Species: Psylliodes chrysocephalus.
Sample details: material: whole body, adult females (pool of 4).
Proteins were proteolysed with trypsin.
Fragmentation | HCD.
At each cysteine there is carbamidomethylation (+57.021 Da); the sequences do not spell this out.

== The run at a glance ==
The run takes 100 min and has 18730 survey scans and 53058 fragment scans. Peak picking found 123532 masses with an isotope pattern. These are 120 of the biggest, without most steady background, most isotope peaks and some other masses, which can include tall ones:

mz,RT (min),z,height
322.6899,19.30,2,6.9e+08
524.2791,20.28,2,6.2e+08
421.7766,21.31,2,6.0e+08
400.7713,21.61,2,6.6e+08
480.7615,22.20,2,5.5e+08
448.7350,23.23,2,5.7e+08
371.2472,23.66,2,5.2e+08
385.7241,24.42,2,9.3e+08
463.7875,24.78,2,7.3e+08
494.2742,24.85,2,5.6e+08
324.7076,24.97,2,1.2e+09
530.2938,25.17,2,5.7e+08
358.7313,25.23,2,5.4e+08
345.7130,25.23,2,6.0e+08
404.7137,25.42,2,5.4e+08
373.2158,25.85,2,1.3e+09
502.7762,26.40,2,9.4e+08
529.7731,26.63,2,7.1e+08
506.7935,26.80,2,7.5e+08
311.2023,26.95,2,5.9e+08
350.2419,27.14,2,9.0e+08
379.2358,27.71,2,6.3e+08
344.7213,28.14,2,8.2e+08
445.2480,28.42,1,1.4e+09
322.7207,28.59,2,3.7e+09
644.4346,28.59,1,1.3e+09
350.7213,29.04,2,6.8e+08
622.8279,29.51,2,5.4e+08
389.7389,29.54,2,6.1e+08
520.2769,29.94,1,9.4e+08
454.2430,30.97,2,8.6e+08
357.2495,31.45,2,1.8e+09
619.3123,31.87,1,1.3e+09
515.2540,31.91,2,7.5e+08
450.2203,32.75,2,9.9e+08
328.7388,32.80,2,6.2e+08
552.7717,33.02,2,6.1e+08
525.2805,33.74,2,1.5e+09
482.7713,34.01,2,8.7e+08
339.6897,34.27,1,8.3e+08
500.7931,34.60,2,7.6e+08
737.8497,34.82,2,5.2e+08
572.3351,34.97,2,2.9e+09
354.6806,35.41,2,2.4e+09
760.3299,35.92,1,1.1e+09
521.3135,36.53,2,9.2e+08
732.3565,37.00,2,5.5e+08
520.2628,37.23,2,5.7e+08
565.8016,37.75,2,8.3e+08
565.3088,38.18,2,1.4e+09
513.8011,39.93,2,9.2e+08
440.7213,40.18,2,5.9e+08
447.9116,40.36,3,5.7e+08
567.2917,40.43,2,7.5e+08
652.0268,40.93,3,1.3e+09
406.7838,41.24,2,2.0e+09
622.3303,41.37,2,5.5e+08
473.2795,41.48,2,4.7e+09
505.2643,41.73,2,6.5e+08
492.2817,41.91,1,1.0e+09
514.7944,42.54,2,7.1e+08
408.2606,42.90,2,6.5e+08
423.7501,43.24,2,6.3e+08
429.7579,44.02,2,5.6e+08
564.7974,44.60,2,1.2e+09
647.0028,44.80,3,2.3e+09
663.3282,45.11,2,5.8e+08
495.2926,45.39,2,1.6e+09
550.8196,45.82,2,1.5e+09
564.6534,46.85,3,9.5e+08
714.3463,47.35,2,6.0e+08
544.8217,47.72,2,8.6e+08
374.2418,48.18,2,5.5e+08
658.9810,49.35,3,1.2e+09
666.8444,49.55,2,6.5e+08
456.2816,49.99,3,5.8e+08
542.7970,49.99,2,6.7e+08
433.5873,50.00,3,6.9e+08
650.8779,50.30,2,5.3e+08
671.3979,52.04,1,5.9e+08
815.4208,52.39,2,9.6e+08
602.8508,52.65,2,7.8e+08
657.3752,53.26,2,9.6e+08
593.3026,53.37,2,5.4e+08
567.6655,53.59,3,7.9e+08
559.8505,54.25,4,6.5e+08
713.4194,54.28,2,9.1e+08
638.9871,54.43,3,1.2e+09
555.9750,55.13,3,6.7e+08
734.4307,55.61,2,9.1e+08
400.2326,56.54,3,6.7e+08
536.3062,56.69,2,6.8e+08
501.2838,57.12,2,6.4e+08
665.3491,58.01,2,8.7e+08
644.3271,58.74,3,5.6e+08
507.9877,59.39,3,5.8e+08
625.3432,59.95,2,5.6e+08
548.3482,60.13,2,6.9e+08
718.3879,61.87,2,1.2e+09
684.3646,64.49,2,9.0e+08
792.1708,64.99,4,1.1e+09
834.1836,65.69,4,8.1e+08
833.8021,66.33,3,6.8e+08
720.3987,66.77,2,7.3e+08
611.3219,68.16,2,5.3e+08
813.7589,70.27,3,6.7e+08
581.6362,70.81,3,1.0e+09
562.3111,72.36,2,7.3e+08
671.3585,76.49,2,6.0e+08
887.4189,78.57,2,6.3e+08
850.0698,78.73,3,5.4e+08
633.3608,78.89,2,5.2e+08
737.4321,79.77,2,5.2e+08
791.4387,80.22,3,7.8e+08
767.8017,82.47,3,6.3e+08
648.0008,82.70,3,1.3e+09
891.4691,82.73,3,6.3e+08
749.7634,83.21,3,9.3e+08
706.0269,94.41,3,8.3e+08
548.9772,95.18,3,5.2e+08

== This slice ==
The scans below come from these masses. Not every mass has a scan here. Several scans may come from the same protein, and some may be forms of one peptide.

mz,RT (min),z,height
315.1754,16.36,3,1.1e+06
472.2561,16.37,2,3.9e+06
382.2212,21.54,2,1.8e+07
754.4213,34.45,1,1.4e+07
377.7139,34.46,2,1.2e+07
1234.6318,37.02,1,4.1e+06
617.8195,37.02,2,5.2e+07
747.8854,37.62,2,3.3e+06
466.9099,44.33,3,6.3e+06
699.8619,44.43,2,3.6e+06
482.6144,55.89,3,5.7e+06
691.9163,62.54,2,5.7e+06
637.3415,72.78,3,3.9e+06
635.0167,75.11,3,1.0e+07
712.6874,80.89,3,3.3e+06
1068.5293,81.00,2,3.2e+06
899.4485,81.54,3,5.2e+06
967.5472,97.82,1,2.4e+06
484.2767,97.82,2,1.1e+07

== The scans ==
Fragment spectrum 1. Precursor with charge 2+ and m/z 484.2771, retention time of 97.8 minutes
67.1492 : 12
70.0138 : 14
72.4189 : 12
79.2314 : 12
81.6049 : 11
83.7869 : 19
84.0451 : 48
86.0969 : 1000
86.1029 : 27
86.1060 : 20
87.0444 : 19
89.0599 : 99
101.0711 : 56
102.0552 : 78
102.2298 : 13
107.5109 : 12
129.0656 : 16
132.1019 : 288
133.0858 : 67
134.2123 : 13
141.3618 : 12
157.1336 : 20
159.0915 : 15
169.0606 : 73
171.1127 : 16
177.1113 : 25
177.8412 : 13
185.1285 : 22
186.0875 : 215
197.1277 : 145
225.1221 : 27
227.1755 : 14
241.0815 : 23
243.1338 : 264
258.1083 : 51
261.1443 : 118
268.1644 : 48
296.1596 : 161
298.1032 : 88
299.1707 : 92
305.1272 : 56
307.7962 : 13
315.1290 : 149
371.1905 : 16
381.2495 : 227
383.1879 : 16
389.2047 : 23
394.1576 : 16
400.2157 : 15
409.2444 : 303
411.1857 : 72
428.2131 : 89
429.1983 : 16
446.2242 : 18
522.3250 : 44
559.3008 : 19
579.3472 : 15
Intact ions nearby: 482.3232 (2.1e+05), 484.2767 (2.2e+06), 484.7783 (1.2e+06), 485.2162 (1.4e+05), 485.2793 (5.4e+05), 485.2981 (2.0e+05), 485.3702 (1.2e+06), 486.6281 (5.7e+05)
Putative peptide: [-17.0265]-QLALLGQEL
P(correct): 99%
From: Protein sly1 homolog (PSYICH_LOCUS4762, A0A9P0CQA4)
Labelled peaks: 132.10 (y1) | 261.14 (y2) | 389.20 (y3) | 446.22 (y4) | 559.30 (y5) | 225.12 (b2) | 296.16 (b3) | 409.24 (b4) | 522.33 (b5) | 579.35 (b6) | 243.13 (y2-18) | 371.19 (y3-18) | 428.21 (y4-18) | 429.20 (y4-17) | 84.05 (a1) | 197.13 (a2) | 268.16 (a3) | 381.25 (a4) | 157.13 (internal LA-28) | 171.11 (internal LG) | 185.13 (internal LA) | 186.09 (internal GQ) | 227.18 (internal LL) | 258.11 (internal QE) | 299.17 (internal LGQ) | 315.13 (internal GQE) | 86.10 (imm. L/I) | 101.07 (imm. Q) | 102.06 (imm. E)

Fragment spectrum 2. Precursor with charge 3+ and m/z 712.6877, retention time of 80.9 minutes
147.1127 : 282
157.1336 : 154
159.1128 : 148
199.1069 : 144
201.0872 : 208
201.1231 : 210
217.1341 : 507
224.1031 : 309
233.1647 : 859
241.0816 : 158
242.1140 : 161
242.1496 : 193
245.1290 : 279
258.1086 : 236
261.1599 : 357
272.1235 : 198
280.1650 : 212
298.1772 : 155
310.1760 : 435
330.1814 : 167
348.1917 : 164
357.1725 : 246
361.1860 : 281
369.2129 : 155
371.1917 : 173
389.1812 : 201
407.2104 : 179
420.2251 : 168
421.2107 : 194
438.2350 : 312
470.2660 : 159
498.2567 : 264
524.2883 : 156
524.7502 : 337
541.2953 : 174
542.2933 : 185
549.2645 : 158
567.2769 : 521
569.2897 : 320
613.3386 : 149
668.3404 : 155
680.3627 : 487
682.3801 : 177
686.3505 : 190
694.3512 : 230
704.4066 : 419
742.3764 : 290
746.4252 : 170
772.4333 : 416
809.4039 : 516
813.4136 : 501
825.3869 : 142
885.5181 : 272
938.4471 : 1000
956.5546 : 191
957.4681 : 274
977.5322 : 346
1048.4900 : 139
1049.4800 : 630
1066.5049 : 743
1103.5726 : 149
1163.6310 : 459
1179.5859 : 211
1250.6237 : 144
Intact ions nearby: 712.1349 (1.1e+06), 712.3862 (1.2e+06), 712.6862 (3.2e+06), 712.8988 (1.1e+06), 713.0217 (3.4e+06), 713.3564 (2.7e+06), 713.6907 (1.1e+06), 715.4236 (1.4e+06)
Putative peptide: GSPFPTVAEAIQEELEQYK
P(correct): 99%
From: Protein sly1 homolog (PSYICH_LOCUS4762, A0A9P0CQA4)
Labelled peaks: 147.11 (y1) | 310.18 (y2) | 438.24 (y3) | 567.28 (y4) | 680.36 (y5) | 809.40 (y6) | 938.45 (y7) | 1066.50 (y8) | 1179.59 (y9) | 1250.62 (y10) | 242.11 (b3) | 389.18 (b4) | 686.35 (b7) | 957.47 (b10) | 420.23 (y3-18) | 421.21 (y3-17) | 549.26 (y4-18) | 1048.49 (y8-18) | 1049.48 (y8-17) | 524.75 (y8-18^2) | 224.10 (b3-18) | 668.34 (b7-18) | 361.19 (a4) | 199.11 (internal PT) | 201.09 (internal AE) | 201.12 (internal TV) | 217.13 (internal PF-28) | 242.15 (internal IQ) | 245.13 (internal PF) | 258.11 (internal QE) | 272.12 (internal AEA) | 280.17 (internal PTV-18) | 298.18 (internal PTV) | 369.21 (internal PTVA) | 371.19 (internal IQE) | 498.26 (internal PTVAE) | 542.29 (internal PFPTV) | 569.29 (internal PTVAEA) | 613.34 (internal PFPTVA)

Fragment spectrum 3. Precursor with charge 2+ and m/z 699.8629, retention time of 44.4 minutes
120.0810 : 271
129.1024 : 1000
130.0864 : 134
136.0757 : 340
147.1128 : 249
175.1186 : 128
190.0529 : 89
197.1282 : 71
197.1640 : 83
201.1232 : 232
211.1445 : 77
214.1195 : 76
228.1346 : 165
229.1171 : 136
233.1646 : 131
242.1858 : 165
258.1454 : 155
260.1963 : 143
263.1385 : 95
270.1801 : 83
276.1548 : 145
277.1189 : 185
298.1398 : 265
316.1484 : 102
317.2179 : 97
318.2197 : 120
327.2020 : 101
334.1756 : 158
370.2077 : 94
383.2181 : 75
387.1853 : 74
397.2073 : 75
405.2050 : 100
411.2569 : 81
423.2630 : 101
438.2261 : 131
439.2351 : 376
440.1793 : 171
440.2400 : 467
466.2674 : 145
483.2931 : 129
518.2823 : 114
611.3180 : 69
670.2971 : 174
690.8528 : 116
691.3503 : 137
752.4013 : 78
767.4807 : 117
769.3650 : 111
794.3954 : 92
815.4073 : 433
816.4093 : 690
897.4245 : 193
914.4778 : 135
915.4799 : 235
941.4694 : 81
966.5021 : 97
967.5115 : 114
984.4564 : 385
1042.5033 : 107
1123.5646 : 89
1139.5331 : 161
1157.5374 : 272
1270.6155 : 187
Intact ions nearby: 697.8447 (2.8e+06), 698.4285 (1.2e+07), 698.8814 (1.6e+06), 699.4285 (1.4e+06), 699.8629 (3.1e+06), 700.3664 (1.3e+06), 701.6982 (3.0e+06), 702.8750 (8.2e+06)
Putative peptide: KLDTFFELEEK
P(correct): 99%
From: Protein sly1 homolog (PSYICH_LOCUS4762, A0A9P0CQA4)
Labelled peaks: 147.11 (y1) | 276.15 (y2) | 405.21 (y3) | 518.28 (y4) | 794.40 (y6) | 941.47 (y7) | 1042.50 (y8) | 1157.54 (y9) | 1270.62 (y10) | 242.19 (b2) | 752.40 (b6) | 1123.56 (b9) | 129.10 (y1-18) | 130.09 (y1-17) | 258.15 (y2-18) | 387.19 (y3-18) | 1139.53 (y9-18) | 690.85 (precursor-18^2) | 691.35 (precursor-17^2) | 120.08 (imm. F)

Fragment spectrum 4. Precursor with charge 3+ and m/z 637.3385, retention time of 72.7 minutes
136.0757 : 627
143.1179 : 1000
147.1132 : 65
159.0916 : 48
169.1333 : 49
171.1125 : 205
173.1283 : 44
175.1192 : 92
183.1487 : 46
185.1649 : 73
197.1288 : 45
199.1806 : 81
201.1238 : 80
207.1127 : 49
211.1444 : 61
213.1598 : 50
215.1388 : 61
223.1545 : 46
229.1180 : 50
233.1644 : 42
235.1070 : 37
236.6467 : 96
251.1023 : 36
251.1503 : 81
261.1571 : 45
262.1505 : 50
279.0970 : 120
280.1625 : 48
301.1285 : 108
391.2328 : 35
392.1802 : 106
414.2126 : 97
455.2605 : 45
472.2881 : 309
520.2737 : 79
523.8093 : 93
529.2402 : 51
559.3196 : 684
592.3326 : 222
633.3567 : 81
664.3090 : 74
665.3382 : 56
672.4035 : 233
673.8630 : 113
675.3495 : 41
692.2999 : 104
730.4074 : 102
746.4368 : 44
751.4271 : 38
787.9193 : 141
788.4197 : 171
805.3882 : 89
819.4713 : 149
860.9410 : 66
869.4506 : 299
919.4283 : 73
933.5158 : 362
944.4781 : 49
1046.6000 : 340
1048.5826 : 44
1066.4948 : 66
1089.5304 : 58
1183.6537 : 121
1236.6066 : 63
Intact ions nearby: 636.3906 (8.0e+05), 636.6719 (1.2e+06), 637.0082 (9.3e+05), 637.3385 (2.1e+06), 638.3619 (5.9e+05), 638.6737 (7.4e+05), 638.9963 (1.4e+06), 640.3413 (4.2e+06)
Putative peptide: GIYDIYHLNFISPISR with an M+2 precursor
P(correct): 99%
From: Protein sly1 homolog (PSYICH_LOCUS4762, A0A9P0CQA4)
Labelled peaks: 175.12 (y1) | 262.15 (y2) | 472.29 (y4) | 236.65 (y4^2) | 559.32 (y5) | 280.16 (y5^2) | 672.40 (y6) | 819.47 (y7) | 933.52 (y8) | 1046.60 (y9) | 1183.65 (y10) | 592.33 (y10^2) | 673.86 (y11^2) | 730.41 (y12^2) | 787.92 (y13^2) | 869.45 (y14^2) | 171.11 (b2) | 1089.53 (b9) | 1236.61 (b10) | 675.35 (b11^2) | 455.26 (y4-17) | 860.94 (y14-17^2) | 143.12 (a2) | 173.13 (internal IS-28) | 183.15 (internal PI-28) | 201.12 (internal IS) | 211.14 (internal PI) | 223.15 (internal HL-28) | 229.12 (internal DI) | 233.16 (internal FI-28) | 251.10 (internal YD-28) | 251.15 (internal HL) | 261.16 (internal FI) | 279.10 (internal YD) | 301.13 (internal YH) | 392.18 (internal IYD) | 414.21 (internal IYH) | 529.24 (internal DIYH) | 136.08 (imm. Y) | 788.42 (y13^2 isotope)

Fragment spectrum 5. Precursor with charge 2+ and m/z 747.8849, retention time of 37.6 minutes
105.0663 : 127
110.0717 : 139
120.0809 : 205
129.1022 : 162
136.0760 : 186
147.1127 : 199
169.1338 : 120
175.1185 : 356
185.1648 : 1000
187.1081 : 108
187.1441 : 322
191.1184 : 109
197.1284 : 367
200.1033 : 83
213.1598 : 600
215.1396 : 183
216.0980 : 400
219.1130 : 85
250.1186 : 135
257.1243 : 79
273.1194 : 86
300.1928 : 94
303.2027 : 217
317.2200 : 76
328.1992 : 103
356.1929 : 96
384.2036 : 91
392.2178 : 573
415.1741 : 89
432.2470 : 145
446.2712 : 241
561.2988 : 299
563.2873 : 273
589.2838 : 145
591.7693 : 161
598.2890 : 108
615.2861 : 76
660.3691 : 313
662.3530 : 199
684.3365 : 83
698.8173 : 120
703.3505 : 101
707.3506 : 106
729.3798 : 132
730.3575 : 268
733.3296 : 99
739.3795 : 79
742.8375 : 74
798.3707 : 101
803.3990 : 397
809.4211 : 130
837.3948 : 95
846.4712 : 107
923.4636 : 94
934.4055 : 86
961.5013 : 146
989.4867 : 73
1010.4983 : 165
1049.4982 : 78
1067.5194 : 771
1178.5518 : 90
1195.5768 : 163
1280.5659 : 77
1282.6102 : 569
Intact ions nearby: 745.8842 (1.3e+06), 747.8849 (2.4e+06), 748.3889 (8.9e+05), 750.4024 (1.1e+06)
Putative peptide: LVSQGSNFVMEGVK
P(correct): 99%
From: Protein sly1 homolog (PSYICH_LOCUS4762, A0A9P0CQA4)
Labelled peaks: 147.11 (y1) | 303.20 (y3) | 432.25 (y4) | 563.29 (y5) | 662.35 (y6) | 809.42 (y7) | 923.46 (y8) | 1010.50 (y9) | 1067.52 (y10) | 1195.58 (y11) | 598.29 (y11^2) | 1282.61 (y12) | 213.16 (b2) | 300.19 (b3) | 129.10 (y1-18) | 1049.50 (y10-18) | 1178.55 (y11-17) | 589.28 (y11-18^2) | 185.16 (a2) | 739.38 (precursor-17^2) | 187.11 (internal VS) | 216.10 (internal SQ) | 273.12 (internal SQG) | 120.08 (imm. F)

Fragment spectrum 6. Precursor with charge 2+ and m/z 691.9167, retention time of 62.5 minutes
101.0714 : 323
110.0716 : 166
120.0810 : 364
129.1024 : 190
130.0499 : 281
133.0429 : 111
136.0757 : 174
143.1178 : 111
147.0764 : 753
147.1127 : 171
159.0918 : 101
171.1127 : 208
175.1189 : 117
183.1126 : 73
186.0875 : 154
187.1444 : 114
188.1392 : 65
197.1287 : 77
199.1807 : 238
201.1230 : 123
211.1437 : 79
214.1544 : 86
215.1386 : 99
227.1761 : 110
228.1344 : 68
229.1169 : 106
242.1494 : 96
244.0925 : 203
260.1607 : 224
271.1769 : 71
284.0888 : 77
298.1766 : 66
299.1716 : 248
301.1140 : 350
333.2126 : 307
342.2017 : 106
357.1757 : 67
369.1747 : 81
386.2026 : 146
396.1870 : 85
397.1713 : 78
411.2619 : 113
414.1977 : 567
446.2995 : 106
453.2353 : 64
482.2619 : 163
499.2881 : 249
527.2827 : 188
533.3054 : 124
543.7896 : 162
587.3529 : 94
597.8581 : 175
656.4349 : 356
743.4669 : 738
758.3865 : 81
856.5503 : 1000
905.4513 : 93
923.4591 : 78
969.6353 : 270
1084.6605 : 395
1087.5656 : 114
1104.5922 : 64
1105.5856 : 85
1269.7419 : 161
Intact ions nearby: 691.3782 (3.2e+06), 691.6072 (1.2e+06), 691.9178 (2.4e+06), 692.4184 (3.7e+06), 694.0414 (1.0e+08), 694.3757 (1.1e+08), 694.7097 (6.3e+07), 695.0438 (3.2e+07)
Putative peptide: IGQDIISPLISVK
P(correct): 99%
From: Protein sly1 homolog (PSYICH_LOCUS4762, A0A9P0CQA4)
Labelled peaks: 147.11 (y1) | 333.21 (y3) | 446.30 (y4) | 656.43 (y6) | 743.47 (y7) | 856.55 (y8) | 969.64 (y9) | 1084.66 (y10) | 1269.74 (y12) | 171.11 (b2) | 299.17 (b3) | 414.20 (b4) | 527.28 (b5) | 129.10 (y1-18) | 597.86 (y11-18^2) | 396.19 (b4-18) | 397.17 (b4-17) | 143.12 (a2) | 271.18 (a3) | 386.20 (a4) | 499.29 (a5) | 183.11 (internal IS-18) | 186.09 (internal GQ) | 199.18 (internal II-28) | 201.12 (internal IS) | 211.14 (internal PL) | 227.18 (internal II) | 229.12 (internal DI) | 244.09 (internal QD) | 298.18 (internal ISP) | 301.11 (internal GQD) | 342.20 (internal DII) | 357.18 (internal QDI) | 411.26 (internal IISP) | 101.07 (imm. Q)

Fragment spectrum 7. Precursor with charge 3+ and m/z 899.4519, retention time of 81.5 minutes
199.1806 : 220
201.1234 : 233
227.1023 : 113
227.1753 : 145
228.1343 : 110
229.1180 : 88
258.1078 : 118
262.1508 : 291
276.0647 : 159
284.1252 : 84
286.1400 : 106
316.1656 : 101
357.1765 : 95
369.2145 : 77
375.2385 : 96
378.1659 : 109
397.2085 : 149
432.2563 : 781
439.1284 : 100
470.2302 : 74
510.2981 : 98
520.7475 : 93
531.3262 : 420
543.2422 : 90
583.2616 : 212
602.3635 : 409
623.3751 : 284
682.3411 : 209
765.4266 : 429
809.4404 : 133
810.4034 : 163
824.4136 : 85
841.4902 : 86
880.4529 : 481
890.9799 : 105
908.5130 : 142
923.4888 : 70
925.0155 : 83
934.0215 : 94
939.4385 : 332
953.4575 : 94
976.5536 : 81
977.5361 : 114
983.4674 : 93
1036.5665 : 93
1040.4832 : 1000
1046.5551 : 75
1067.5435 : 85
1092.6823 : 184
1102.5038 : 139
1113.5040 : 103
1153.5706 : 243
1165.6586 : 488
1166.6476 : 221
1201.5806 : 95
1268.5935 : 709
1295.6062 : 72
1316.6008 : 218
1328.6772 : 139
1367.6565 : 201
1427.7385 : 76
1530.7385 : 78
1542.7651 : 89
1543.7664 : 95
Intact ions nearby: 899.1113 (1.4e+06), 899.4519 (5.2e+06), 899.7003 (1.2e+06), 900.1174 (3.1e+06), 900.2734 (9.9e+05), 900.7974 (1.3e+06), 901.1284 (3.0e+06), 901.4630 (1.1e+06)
Putative peptide: ILPEGIGEVQEYVDICDYAVGLSR with an M+1 precursor
P(correct): 99%
From: aldehyde dehydrogenase (NAD(+)) (PSYICH_LOCUS6667, A0A9P0CUI6)
Labelled peaks: 262.15 (y2) | 375.24 (y3) | 432.26 (y4) | 531.33 (y5) | 602.36 (y6) | 765.43 (y7) | 880.45 (y8) | 1040.48 (y9) | 520.75 (y9^2) | 1153.57 (y10) | 1268.59 (y11) | 1367.66 (y12) | 1530.74 (y13) | 227.18 (b2) | 510.30 (b5) | 623.38 (b6) | 809.44 (b8) | 908.51 (b9) | 1036.57 (b10) | 1328.68 (b12) | 1427.74 (b13) | 1542.77 (b14) | 199.18 (a2) | 201.12 (internal LS) | 227.10 (internal PE) | 228.13 (internal VQ) | 229.12 (internal EV) | 258.11 (internal QE) | 276.06 (internal CD) | 284.13 (internal PEG) | 286.14 (internal GEV) | 357.18 (internal EVQ) | 378.17 (internal YVD) | 397.21 (internal LPEG) | 439.13 (internal CDY) | 1543.77 (b14 isotope)

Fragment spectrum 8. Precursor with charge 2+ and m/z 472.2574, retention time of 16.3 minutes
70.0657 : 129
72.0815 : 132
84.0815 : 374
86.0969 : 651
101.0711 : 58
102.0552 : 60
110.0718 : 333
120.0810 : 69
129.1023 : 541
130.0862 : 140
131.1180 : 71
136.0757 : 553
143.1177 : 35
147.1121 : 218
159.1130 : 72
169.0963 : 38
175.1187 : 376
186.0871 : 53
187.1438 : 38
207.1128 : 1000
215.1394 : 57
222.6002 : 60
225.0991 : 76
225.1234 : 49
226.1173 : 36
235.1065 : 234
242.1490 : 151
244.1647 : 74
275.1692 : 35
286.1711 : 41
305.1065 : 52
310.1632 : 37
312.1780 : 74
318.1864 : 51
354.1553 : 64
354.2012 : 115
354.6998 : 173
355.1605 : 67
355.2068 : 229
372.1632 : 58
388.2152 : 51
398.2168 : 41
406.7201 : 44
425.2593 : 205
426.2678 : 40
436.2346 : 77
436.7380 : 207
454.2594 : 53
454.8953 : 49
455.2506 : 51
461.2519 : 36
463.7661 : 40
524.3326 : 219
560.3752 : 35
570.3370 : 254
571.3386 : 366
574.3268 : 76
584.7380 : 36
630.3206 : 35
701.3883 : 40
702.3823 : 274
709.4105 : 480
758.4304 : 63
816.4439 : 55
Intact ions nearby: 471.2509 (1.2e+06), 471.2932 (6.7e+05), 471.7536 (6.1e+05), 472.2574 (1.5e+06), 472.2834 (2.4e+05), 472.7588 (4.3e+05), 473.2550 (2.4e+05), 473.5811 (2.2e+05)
Putative peptide: AYGQVLHR
P(correct): 95%
From: aldehyde dehydrogenase (NAD(+)) (PSYICH_LOCUS6667, A0A9P0CUI6)
Labelled peaks: 175.12 (y1) | 312.18 (y2) | 425.26 (y3) | 524.33 (y4) | 709.41 (y6) | 355.21 (y6^2) | 436.74 (y7^2) | 235.11 (b2) | 318.19 (y5-17^2) | 207.11 (a2) | 186.09 (internal GQ) | 72.08 (imm. V) | 86.10 (imm. L/I) | 101.07 (imm. Q) | 110.07 (imm. H) | 136.08 (imm. Y)

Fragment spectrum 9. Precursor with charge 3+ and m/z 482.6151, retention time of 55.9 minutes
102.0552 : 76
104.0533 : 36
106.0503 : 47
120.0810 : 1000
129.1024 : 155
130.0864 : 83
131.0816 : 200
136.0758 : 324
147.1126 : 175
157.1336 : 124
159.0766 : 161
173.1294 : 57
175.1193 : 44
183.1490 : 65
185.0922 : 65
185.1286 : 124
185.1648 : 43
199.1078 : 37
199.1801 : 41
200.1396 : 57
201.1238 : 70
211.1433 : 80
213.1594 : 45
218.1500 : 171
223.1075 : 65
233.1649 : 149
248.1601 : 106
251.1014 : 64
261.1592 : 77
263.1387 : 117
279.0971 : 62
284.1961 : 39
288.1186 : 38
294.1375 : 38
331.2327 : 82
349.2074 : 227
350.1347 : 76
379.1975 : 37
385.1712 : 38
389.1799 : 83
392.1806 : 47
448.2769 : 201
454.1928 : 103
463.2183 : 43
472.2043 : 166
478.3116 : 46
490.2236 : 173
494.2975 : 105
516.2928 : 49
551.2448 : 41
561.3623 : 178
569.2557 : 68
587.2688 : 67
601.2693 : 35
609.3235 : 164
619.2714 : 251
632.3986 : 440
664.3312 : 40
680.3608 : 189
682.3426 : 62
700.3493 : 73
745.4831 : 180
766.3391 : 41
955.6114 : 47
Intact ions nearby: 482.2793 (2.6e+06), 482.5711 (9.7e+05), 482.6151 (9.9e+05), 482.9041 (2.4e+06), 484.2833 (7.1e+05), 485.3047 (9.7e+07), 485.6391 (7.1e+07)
Putative peptide: SAETTPLIAIVTTK with an M+1 precursor
P(correct): 99%
From: aldehyde dehydrogenase (NAD(+)) (PSYICH_LOCUS6667, A0A9P0CUI6)
Labelled peaks: 147.11 (y1) | 248.16 (y2) | 349.21 (y3) | 448.28 (y4) | 561.36 (y5) | 632.40 (y6) | 745.48 (y7) | 955.61 (y9) | 478.31 (y9^2) | 159.08 (b2) | 288.12 (b3) | 587.27 (b6) | 700.35 (b7) | 129.10 (y1-18) | 130.09 (y1-17) | 472.20 (b5-18) | 569.26 (b6-18) | 682.34 (b7-18) | 131.08 (a2) | 284.20 (internal AIV) | 102.06 (imm. E)

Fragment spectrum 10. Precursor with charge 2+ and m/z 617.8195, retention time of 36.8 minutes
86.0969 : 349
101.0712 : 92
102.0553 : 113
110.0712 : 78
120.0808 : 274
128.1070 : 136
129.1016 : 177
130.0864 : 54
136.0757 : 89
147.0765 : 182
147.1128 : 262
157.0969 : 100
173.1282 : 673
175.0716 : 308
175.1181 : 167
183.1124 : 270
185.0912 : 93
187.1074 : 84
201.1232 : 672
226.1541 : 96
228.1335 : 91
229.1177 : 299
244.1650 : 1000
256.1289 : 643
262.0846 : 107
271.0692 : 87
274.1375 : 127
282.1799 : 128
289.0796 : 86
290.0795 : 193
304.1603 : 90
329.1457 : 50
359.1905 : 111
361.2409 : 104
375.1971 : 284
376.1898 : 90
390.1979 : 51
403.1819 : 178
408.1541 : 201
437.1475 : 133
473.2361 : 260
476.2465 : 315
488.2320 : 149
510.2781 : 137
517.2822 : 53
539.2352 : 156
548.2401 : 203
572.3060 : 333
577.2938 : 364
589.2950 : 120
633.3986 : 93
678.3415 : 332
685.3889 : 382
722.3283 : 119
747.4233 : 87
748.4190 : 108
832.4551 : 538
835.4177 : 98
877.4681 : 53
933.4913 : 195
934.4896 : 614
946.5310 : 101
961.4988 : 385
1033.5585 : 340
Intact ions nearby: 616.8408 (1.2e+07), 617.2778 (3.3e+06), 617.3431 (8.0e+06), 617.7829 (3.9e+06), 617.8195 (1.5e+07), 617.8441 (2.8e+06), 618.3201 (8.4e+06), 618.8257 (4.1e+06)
Putative peptide: SSVEFLVNDPK
P(correct): 99%
From: aldehyde dehydrogenase (NAD(+)) (PSYICH_LOCUS6667, A0A9P0CUI6)
Labelled peaks: 147.11 (y1) | 244.17 (y2) | 359.19 (y3) | 473.24 (y4) | 572.31 (y5) | 685.39 (y6) | 832.46 (y7) | 961.50 (y8) | 175.07 (b2) | 274.14 (b3) | 403.18 (b4) | 129.10 (y1-18) | 130.09 (y1-17) | 226.15 (y2-18) | 256.13 (b3-18) | 147.08 (a2) | 329.15 (internal VND) | 376.19 (internal VEF) | 86.10 (imm. L/I) | 102.06 (imm. E) | 120.08 (imm. F)

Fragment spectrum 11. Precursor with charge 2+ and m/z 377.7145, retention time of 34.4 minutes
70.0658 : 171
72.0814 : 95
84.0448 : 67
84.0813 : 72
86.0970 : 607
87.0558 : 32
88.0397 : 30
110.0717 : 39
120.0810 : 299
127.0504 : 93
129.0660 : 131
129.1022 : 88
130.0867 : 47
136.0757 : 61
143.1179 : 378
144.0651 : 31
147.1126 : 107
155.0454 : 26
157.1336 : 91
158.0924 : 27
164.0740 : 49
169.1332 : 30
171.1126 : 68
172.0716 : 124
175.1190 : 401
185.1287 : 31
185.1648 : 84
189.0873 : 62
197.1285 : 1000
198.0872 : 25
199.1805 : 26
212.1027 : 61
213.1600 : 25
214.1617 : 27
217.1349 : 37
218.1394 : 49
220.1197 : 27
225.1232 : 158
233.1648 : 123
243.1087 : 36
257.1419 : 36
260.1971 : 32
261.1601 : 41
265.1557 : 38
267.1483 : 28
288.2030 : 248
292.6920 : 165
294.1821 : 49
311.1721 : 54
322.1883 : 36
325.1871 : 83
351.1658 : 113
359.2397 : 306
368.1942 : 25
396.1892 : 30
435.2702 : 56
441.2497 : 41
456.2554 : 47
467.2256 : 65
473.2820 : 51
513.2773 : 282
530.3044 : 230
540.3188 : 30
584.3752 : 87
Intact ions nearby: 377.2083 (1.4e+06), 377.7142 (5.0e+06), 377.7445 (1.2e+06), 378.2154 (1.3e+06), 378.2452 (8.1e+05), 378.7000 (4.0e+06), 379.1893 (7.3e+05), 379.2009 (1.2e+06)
Putative peptide: [-17.0265]-QIGNALR
P(correct): 99%
From: aldehyde dehydrogenase (NAD(+)) (PSYICH_LOCUS6667, A0A9P0CUI6)
Labelled peaks: 175.12 (y1) | 288.20 (y2) | 359.24 (y3) | 473.28 (y4) | 530.30 (y5) | 225.12 (b2) | 396.19 (b4) | 467.23 (b5) | 158.09 (y1-17) | 456.26 (y4-17) | 513.28 (y5-17) | 257.14 (y5-17^2) | 84.04 (a1) | 197.13 (a2) | 368.19 (a4) | 143.12 (internal IG-28) | 157.13 (internal AL-28) | 171.11 (internal IG) | 172.07 (internal GN) | 185.13 (internal AL) | 243.11 (internal GNA) | 86.10 (imm. L/I) | 87.06 (imm. N)

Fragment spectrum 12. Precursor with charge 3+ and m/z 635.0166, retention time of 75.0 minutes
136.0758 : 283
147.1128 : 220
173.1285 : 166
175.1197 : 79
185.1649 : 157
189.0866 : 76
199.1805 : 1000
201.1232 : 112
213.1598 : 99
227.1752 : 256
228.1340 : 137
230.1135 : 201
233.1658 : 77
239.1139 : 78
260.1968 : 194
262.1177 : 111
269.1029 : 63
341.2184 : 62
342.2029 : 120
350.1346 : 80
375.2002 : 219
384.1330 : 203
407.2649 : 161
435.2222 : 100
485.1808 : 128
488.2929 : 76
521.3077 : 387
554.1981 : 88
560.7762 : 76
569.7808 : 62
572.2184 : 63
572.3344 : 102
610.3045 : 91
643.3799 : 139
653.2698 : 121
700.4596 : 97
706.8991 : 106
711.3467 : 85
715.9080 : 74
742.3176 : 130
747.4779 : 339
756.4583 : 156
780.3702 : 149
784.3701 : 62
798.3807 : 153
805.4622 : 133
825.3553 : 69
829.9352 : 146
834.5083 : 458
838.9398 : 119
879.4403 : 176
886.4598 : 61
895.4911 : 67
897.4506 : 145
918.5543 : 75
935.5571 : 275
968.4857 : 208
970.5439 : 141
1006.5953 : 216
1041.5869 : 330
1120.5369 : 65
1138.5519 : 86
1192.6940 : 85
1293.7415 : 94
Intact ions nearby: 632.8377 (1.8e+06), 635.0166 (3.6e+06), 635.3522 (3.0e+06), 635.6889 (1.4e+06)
Putative peptide: LIDMHTSVATSLLNFIK
P(correct): 99%
From: Protein sly1 homolog (PSYICH_LOCUS4762, A0A9P0CQA4)
Labelled peaks: 147.11 (y1) | 260.20 (y2) | 407.26 (y3) | 521.31 (y4) | 747.48 (y6) | 834.51 (y7) | 935.56 (y8) | 1006.60 (y9) | 1192.69 (y11) | 1293.74 (y12) | 715.91 (y13^2) | 838.94 (y15^2) | 227.18 (b2) | 342.20 (b3) | 610.30 (b5) | 711.35 (b6) | 798.38 (b7) | 897.45 (b8) | 968.49 (b9) | 706.90 (y13-18^2) | 829.94 (y15-18^2) | 780.37 (b7-18) | 879.44 (b8-18) | 1138.55 (b11-18) | 569.78 (b11-18^2) | 199.18 (a2) | 173.13 (internal SL-28) | 189.09 (internal TS) | 201.12 (internal SL) | 228.13 (internal LN) | 239.11 (internal HT) | 262.12 (internal NF) | 341.22 (internal LLN) | 375.20 (internal LNF) | 384.13 (internal DMH) | 485.18 (internal DMHT)

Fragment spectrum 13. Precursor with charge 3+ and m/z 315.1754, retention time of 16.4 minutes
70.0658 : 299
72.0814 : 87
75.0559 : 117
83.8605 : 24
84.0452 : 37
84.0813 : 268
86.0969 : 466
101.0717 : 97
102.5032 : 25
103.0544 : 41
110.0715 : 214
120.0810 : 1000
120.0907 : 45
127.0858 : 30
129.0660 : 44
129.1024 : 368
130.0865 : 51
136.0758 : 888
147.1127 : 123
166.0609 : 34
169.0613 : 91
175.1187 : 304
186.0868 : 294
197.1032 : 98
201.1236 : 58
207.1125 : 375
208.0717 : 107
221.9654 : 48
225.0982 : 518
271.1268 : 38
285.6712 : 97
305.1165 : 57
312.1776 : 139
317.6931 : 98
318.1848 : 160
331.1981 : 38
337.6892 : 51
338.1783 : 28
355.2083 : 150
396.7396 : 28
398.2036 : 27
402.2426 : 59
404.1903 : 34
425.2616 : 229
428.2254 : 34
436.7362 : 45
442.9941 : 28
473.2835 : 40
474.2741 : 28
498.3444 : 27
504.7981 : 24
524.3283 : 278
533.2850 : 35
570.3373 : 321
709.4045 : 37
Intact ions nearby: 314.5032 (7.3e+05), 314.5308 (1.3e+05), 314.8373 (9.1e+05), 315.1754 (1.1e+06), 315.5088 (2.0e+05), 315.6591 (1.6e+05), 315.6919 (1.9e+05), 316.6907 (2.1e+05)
The same neutral mass as scan 8, in a different charge state and at about the same time. Recurring here: that scan's y1, y2, y3, y4, y6, y6^2 and y7^2.
Putative peptide: AYGQVLHR
P(correct): 99%
From: aldehyde dehydrogenase (NAD(+)) (PSYICH_LOCUS6667, A0A9P0CUI6)
Labelled peaks: 175.12 (y1) | 312.18 (y2) | 425.26 (y3) | 524.33 (y4) | 709.40 (y6) | 355.21 (y6^2) | 436.74 (y7^2) | 318.18 (y5-17^2) | 428.23 (y7-17^2) | 207.11 (a2) | 186.09 (internal GQ) | 72.08 (imm. V) | 84.05 (imm. Q-17) | 86.10 (imm. L/I) | 101.07 (imm. Q) | 110.07 (imm. H) | 136.08 (imm. Y)

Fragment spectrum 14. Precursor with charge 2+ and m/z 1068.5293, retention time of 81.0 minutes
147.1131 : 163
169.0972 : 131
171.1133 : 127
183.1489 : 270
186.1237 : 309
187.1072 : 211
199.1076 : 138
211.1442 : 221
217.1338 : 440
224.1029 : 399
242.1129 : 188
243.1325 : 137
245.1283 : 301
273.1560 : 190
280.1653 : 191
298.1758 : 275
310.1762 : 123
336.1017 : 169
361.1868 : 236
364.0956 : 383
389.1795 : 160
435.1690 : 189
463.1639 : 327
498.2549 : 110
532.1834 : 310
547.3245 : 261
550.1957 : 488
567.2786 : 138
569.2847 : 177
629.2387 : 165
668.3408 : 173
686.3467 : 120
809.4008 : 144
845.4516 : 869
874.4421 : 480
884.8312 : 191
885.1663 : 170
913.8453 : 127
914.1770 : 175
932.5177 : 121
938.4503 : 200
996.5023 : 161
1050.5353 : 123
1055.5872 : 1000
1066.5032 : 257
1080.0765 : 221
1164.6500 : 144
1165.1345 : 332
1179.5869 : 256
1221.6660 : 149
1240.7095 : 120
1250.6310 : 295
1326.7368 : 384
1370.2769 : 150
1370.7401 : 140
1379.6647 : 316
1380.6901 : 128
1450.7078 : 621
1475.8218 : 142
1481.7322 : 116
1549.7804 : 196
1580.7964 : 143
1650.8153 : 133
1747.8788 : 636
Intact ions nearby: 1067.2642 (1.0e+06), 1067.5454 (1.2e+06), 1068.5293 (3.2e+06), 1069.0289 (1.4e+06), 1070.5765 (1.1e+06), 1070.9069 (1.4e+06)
The same neutral mass as scan 2, in a different charge state and at about the same time. The peaks in common include scan 2's y1, y2, y4, y6, y7, y8, y9 and y10.
Putative peptide: GSPFPTVAEAIQEELEQYK
P(correct): 99%
From: Protein sly1 homolog (PSYICH_LOCUS4762, A0A9P0CQA4)
Labelled peaks: 147.11 (y1) | 310.18 (y2) | 567.28 (y4) | 809.40 (y6) | 938.45 (y7) | 1066.50 (y8) | 1179.59 (y9) | 1250.63 (y10) | 1379.66 (y11) | 1450.71 (y12) | 1549.78 (y13) | 1650.82 (y14) | 1747.88 (y15) | 874.44 (y15^2) | 996.50 (y17^2) | 242.11 (b3) | 389.18 (b4) | 686.35 (b7) | 224.10 (b3-18) | 668.34 (b7-18) | 361.19 (a4) | 280.17 (internal PTV-18) | 298.18 (internal PTV) | 498.25 (internal PTVAE)

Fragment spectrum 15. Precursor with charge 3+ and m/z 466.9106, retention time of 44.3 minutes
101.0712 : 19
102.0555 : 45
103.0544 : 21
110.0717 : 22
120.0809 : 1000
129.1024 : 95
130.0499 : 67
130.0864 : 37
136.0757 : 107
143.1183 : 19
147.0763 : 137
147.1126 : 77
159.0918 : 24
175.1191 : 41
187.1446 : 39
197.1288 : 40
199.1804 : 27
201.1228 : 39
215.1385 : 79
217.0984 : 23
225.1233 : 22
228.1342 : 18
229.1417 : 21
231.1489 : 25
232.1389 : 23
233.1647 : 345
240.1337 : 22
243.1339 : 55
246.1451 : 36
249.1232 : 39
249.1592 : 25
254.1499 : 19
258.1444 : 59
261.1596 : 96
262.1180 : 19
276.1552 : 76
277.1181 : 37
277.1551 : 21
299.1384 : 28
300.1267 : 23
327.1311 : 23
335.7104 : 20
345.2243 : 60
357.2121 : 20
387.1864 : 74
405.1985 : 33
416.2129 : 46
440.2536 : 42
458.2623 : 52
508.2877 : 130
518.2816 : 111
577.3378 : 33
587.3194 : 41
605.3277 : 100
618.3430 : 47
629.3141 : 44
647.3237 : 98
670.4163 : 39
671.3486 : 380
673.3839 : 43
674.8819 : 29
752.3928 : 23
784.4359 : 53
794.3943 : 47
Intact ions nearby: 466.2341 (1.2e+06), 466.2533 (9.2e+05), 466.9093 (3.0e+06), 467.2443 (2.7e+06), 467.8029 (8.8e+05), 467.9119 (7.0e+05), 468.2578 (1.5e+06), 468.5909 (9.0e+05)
The same neutral mass as scan 3, at another charge and at about the same time. Recurring here: scan 3's b6, y1, y2, y3, y4 and y6.
Putative peptide: KLDTFFELEEK
P(correct): 99%
From: Protein sly1 homolog (PSYICH_LOCUS4762, A0A9P0CQA4)
Labelled peaks: 147.11 (y1) | 276.16 (y2) | 405.20 (y3) | 518.28 (y4) | 647.32 (y5) | 794.39 (y6) | 357.21 (b3) | 458.26 (b4) | 605.33 (b5) | 752.39 (b6) | 129.10 (y1-18) | 130.09 (y1-17) | 258.14 (y2-18) | 387.19 (y3-18) | 629.31 (y5-18) | 440.25 (b4-18) | 587.32 (b5-18) | 577.34 (a5) | 215.14 (internal EL-28) | 225.12 (internal EL-18) | 243.13 (internal EL) | 249.12 (internal TF) | 277.12 (internal FE) | 102.06 (imm. E) | 120.08 (imm. F)
Looks chimeric with: FLYYLGR, 2+, precursor 466.25. Ions: 175.12 (y1) | 232.14 (y2) | 261.16 (b2) | 345.22 (y3) | 508.29 (y4) | 671.35 (y5) | 784.44 (y6)

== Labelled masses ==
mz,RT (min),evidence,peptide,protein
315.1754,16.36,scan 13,AYGQVLHR,aldehyde dehydrogenase (NAD(+)) (A0A9P0CUI6)
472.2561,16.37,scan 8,AYGQVLHR,aldehyde dehydrogenase (NAD(+)) (A0A9P0CUI6)
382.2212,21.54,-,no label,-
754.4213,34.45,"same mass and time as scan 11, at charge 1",[-17.0265]-QIGNALR,aldehyde dehydrogenase (NAD(+)) (A0A9P0CUI6)
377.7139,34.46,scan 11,[-17.0265]-QIGNALR,aldehyde dehydrogenase (NAD(+)) (A0A9P0CUI6)
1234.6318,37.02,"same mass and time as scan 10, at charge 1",SSVEFLVNDPK,aldehyde dehydrogenase (NAD(+)) (A0A9P0CUI6)
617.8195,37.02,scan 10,SSVEFLVNDPK,aldehyde dehydrogenase (NAD(+)) (A0A9P0CUI6)
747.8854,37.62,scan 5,LVSQGSNFVMEGVK,Protein sly1 homolog (A0A9P0CQA4)
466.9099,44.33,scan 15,KLDTFFELEEK,Protein sly1 homolog (A0A9P0CQA4)
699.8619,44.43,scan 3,KLDTFFELEEK,Protein sly1 homolog (A0A9P0CQA4)
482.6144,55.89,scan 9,SAETTPLIAIVTTK with an M+1 precursor,aldehyde dehydrogenase (NAD(+)) (A0A9P0CUI6)
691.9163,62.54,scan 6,IGQDIISPLISVK,Protein sly1 homolog (A0A9P0CQA4)
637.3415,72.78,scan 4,GIYDIYHLNFISPISR with an M+2 precursor,Protein sly1 homolog (A0A9P0CQA4)
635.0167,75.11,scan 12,LIDMHTSVATSLLNFIK,Protein sly1 homolog (A0A9P0CQA4)
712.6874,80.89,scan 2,GSPFPTVAEAIQEELEQYK,Protein sly1 homolog (A0A9P0CQA4)
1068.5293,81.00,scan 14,GSPFPTVAEAIQEELEQYK,Protein sly1 homolog (A0A9P0CQA4)
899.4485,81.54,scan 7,ILPEGIGEVQEYVDICDYAVGLSR with an M+1 precursor,aldehyde dehydrogenase (NAD(+)) (A0A9P0CUI6)
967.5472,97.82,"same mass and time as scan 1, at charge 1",[-17.0265]-QLALLGQEL,Protein sly1 homolog (A0A9P0CQA4)
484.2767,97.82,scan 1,[-17.0265]-QLALLGQEL,Protein sly1 homolog (A0A9P0CQA4)

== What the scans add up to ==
- Scans 1, 2, 3, 4, 5, 6, 12, 14 and 15: 7 peptides of Protein sly1 homolog (PSYICH_LOCUS4762, A0A9P0CQA4). These scans cover residues 40-52, 98-113, 312-330, 379-395, 398-408, 506-519 and 620-628 of its 628 residues.
- Scans 7, 8, 9, 10, 11 and 13: 5 peptides of aldehyde dehydrogenase (NAD(+)) (PSYICH_LOCUS6667, A0A9P0CUI6). These scans cover residues 28-38, 116-122, 139-162, 219-232 and 353-360 of its 541 residues.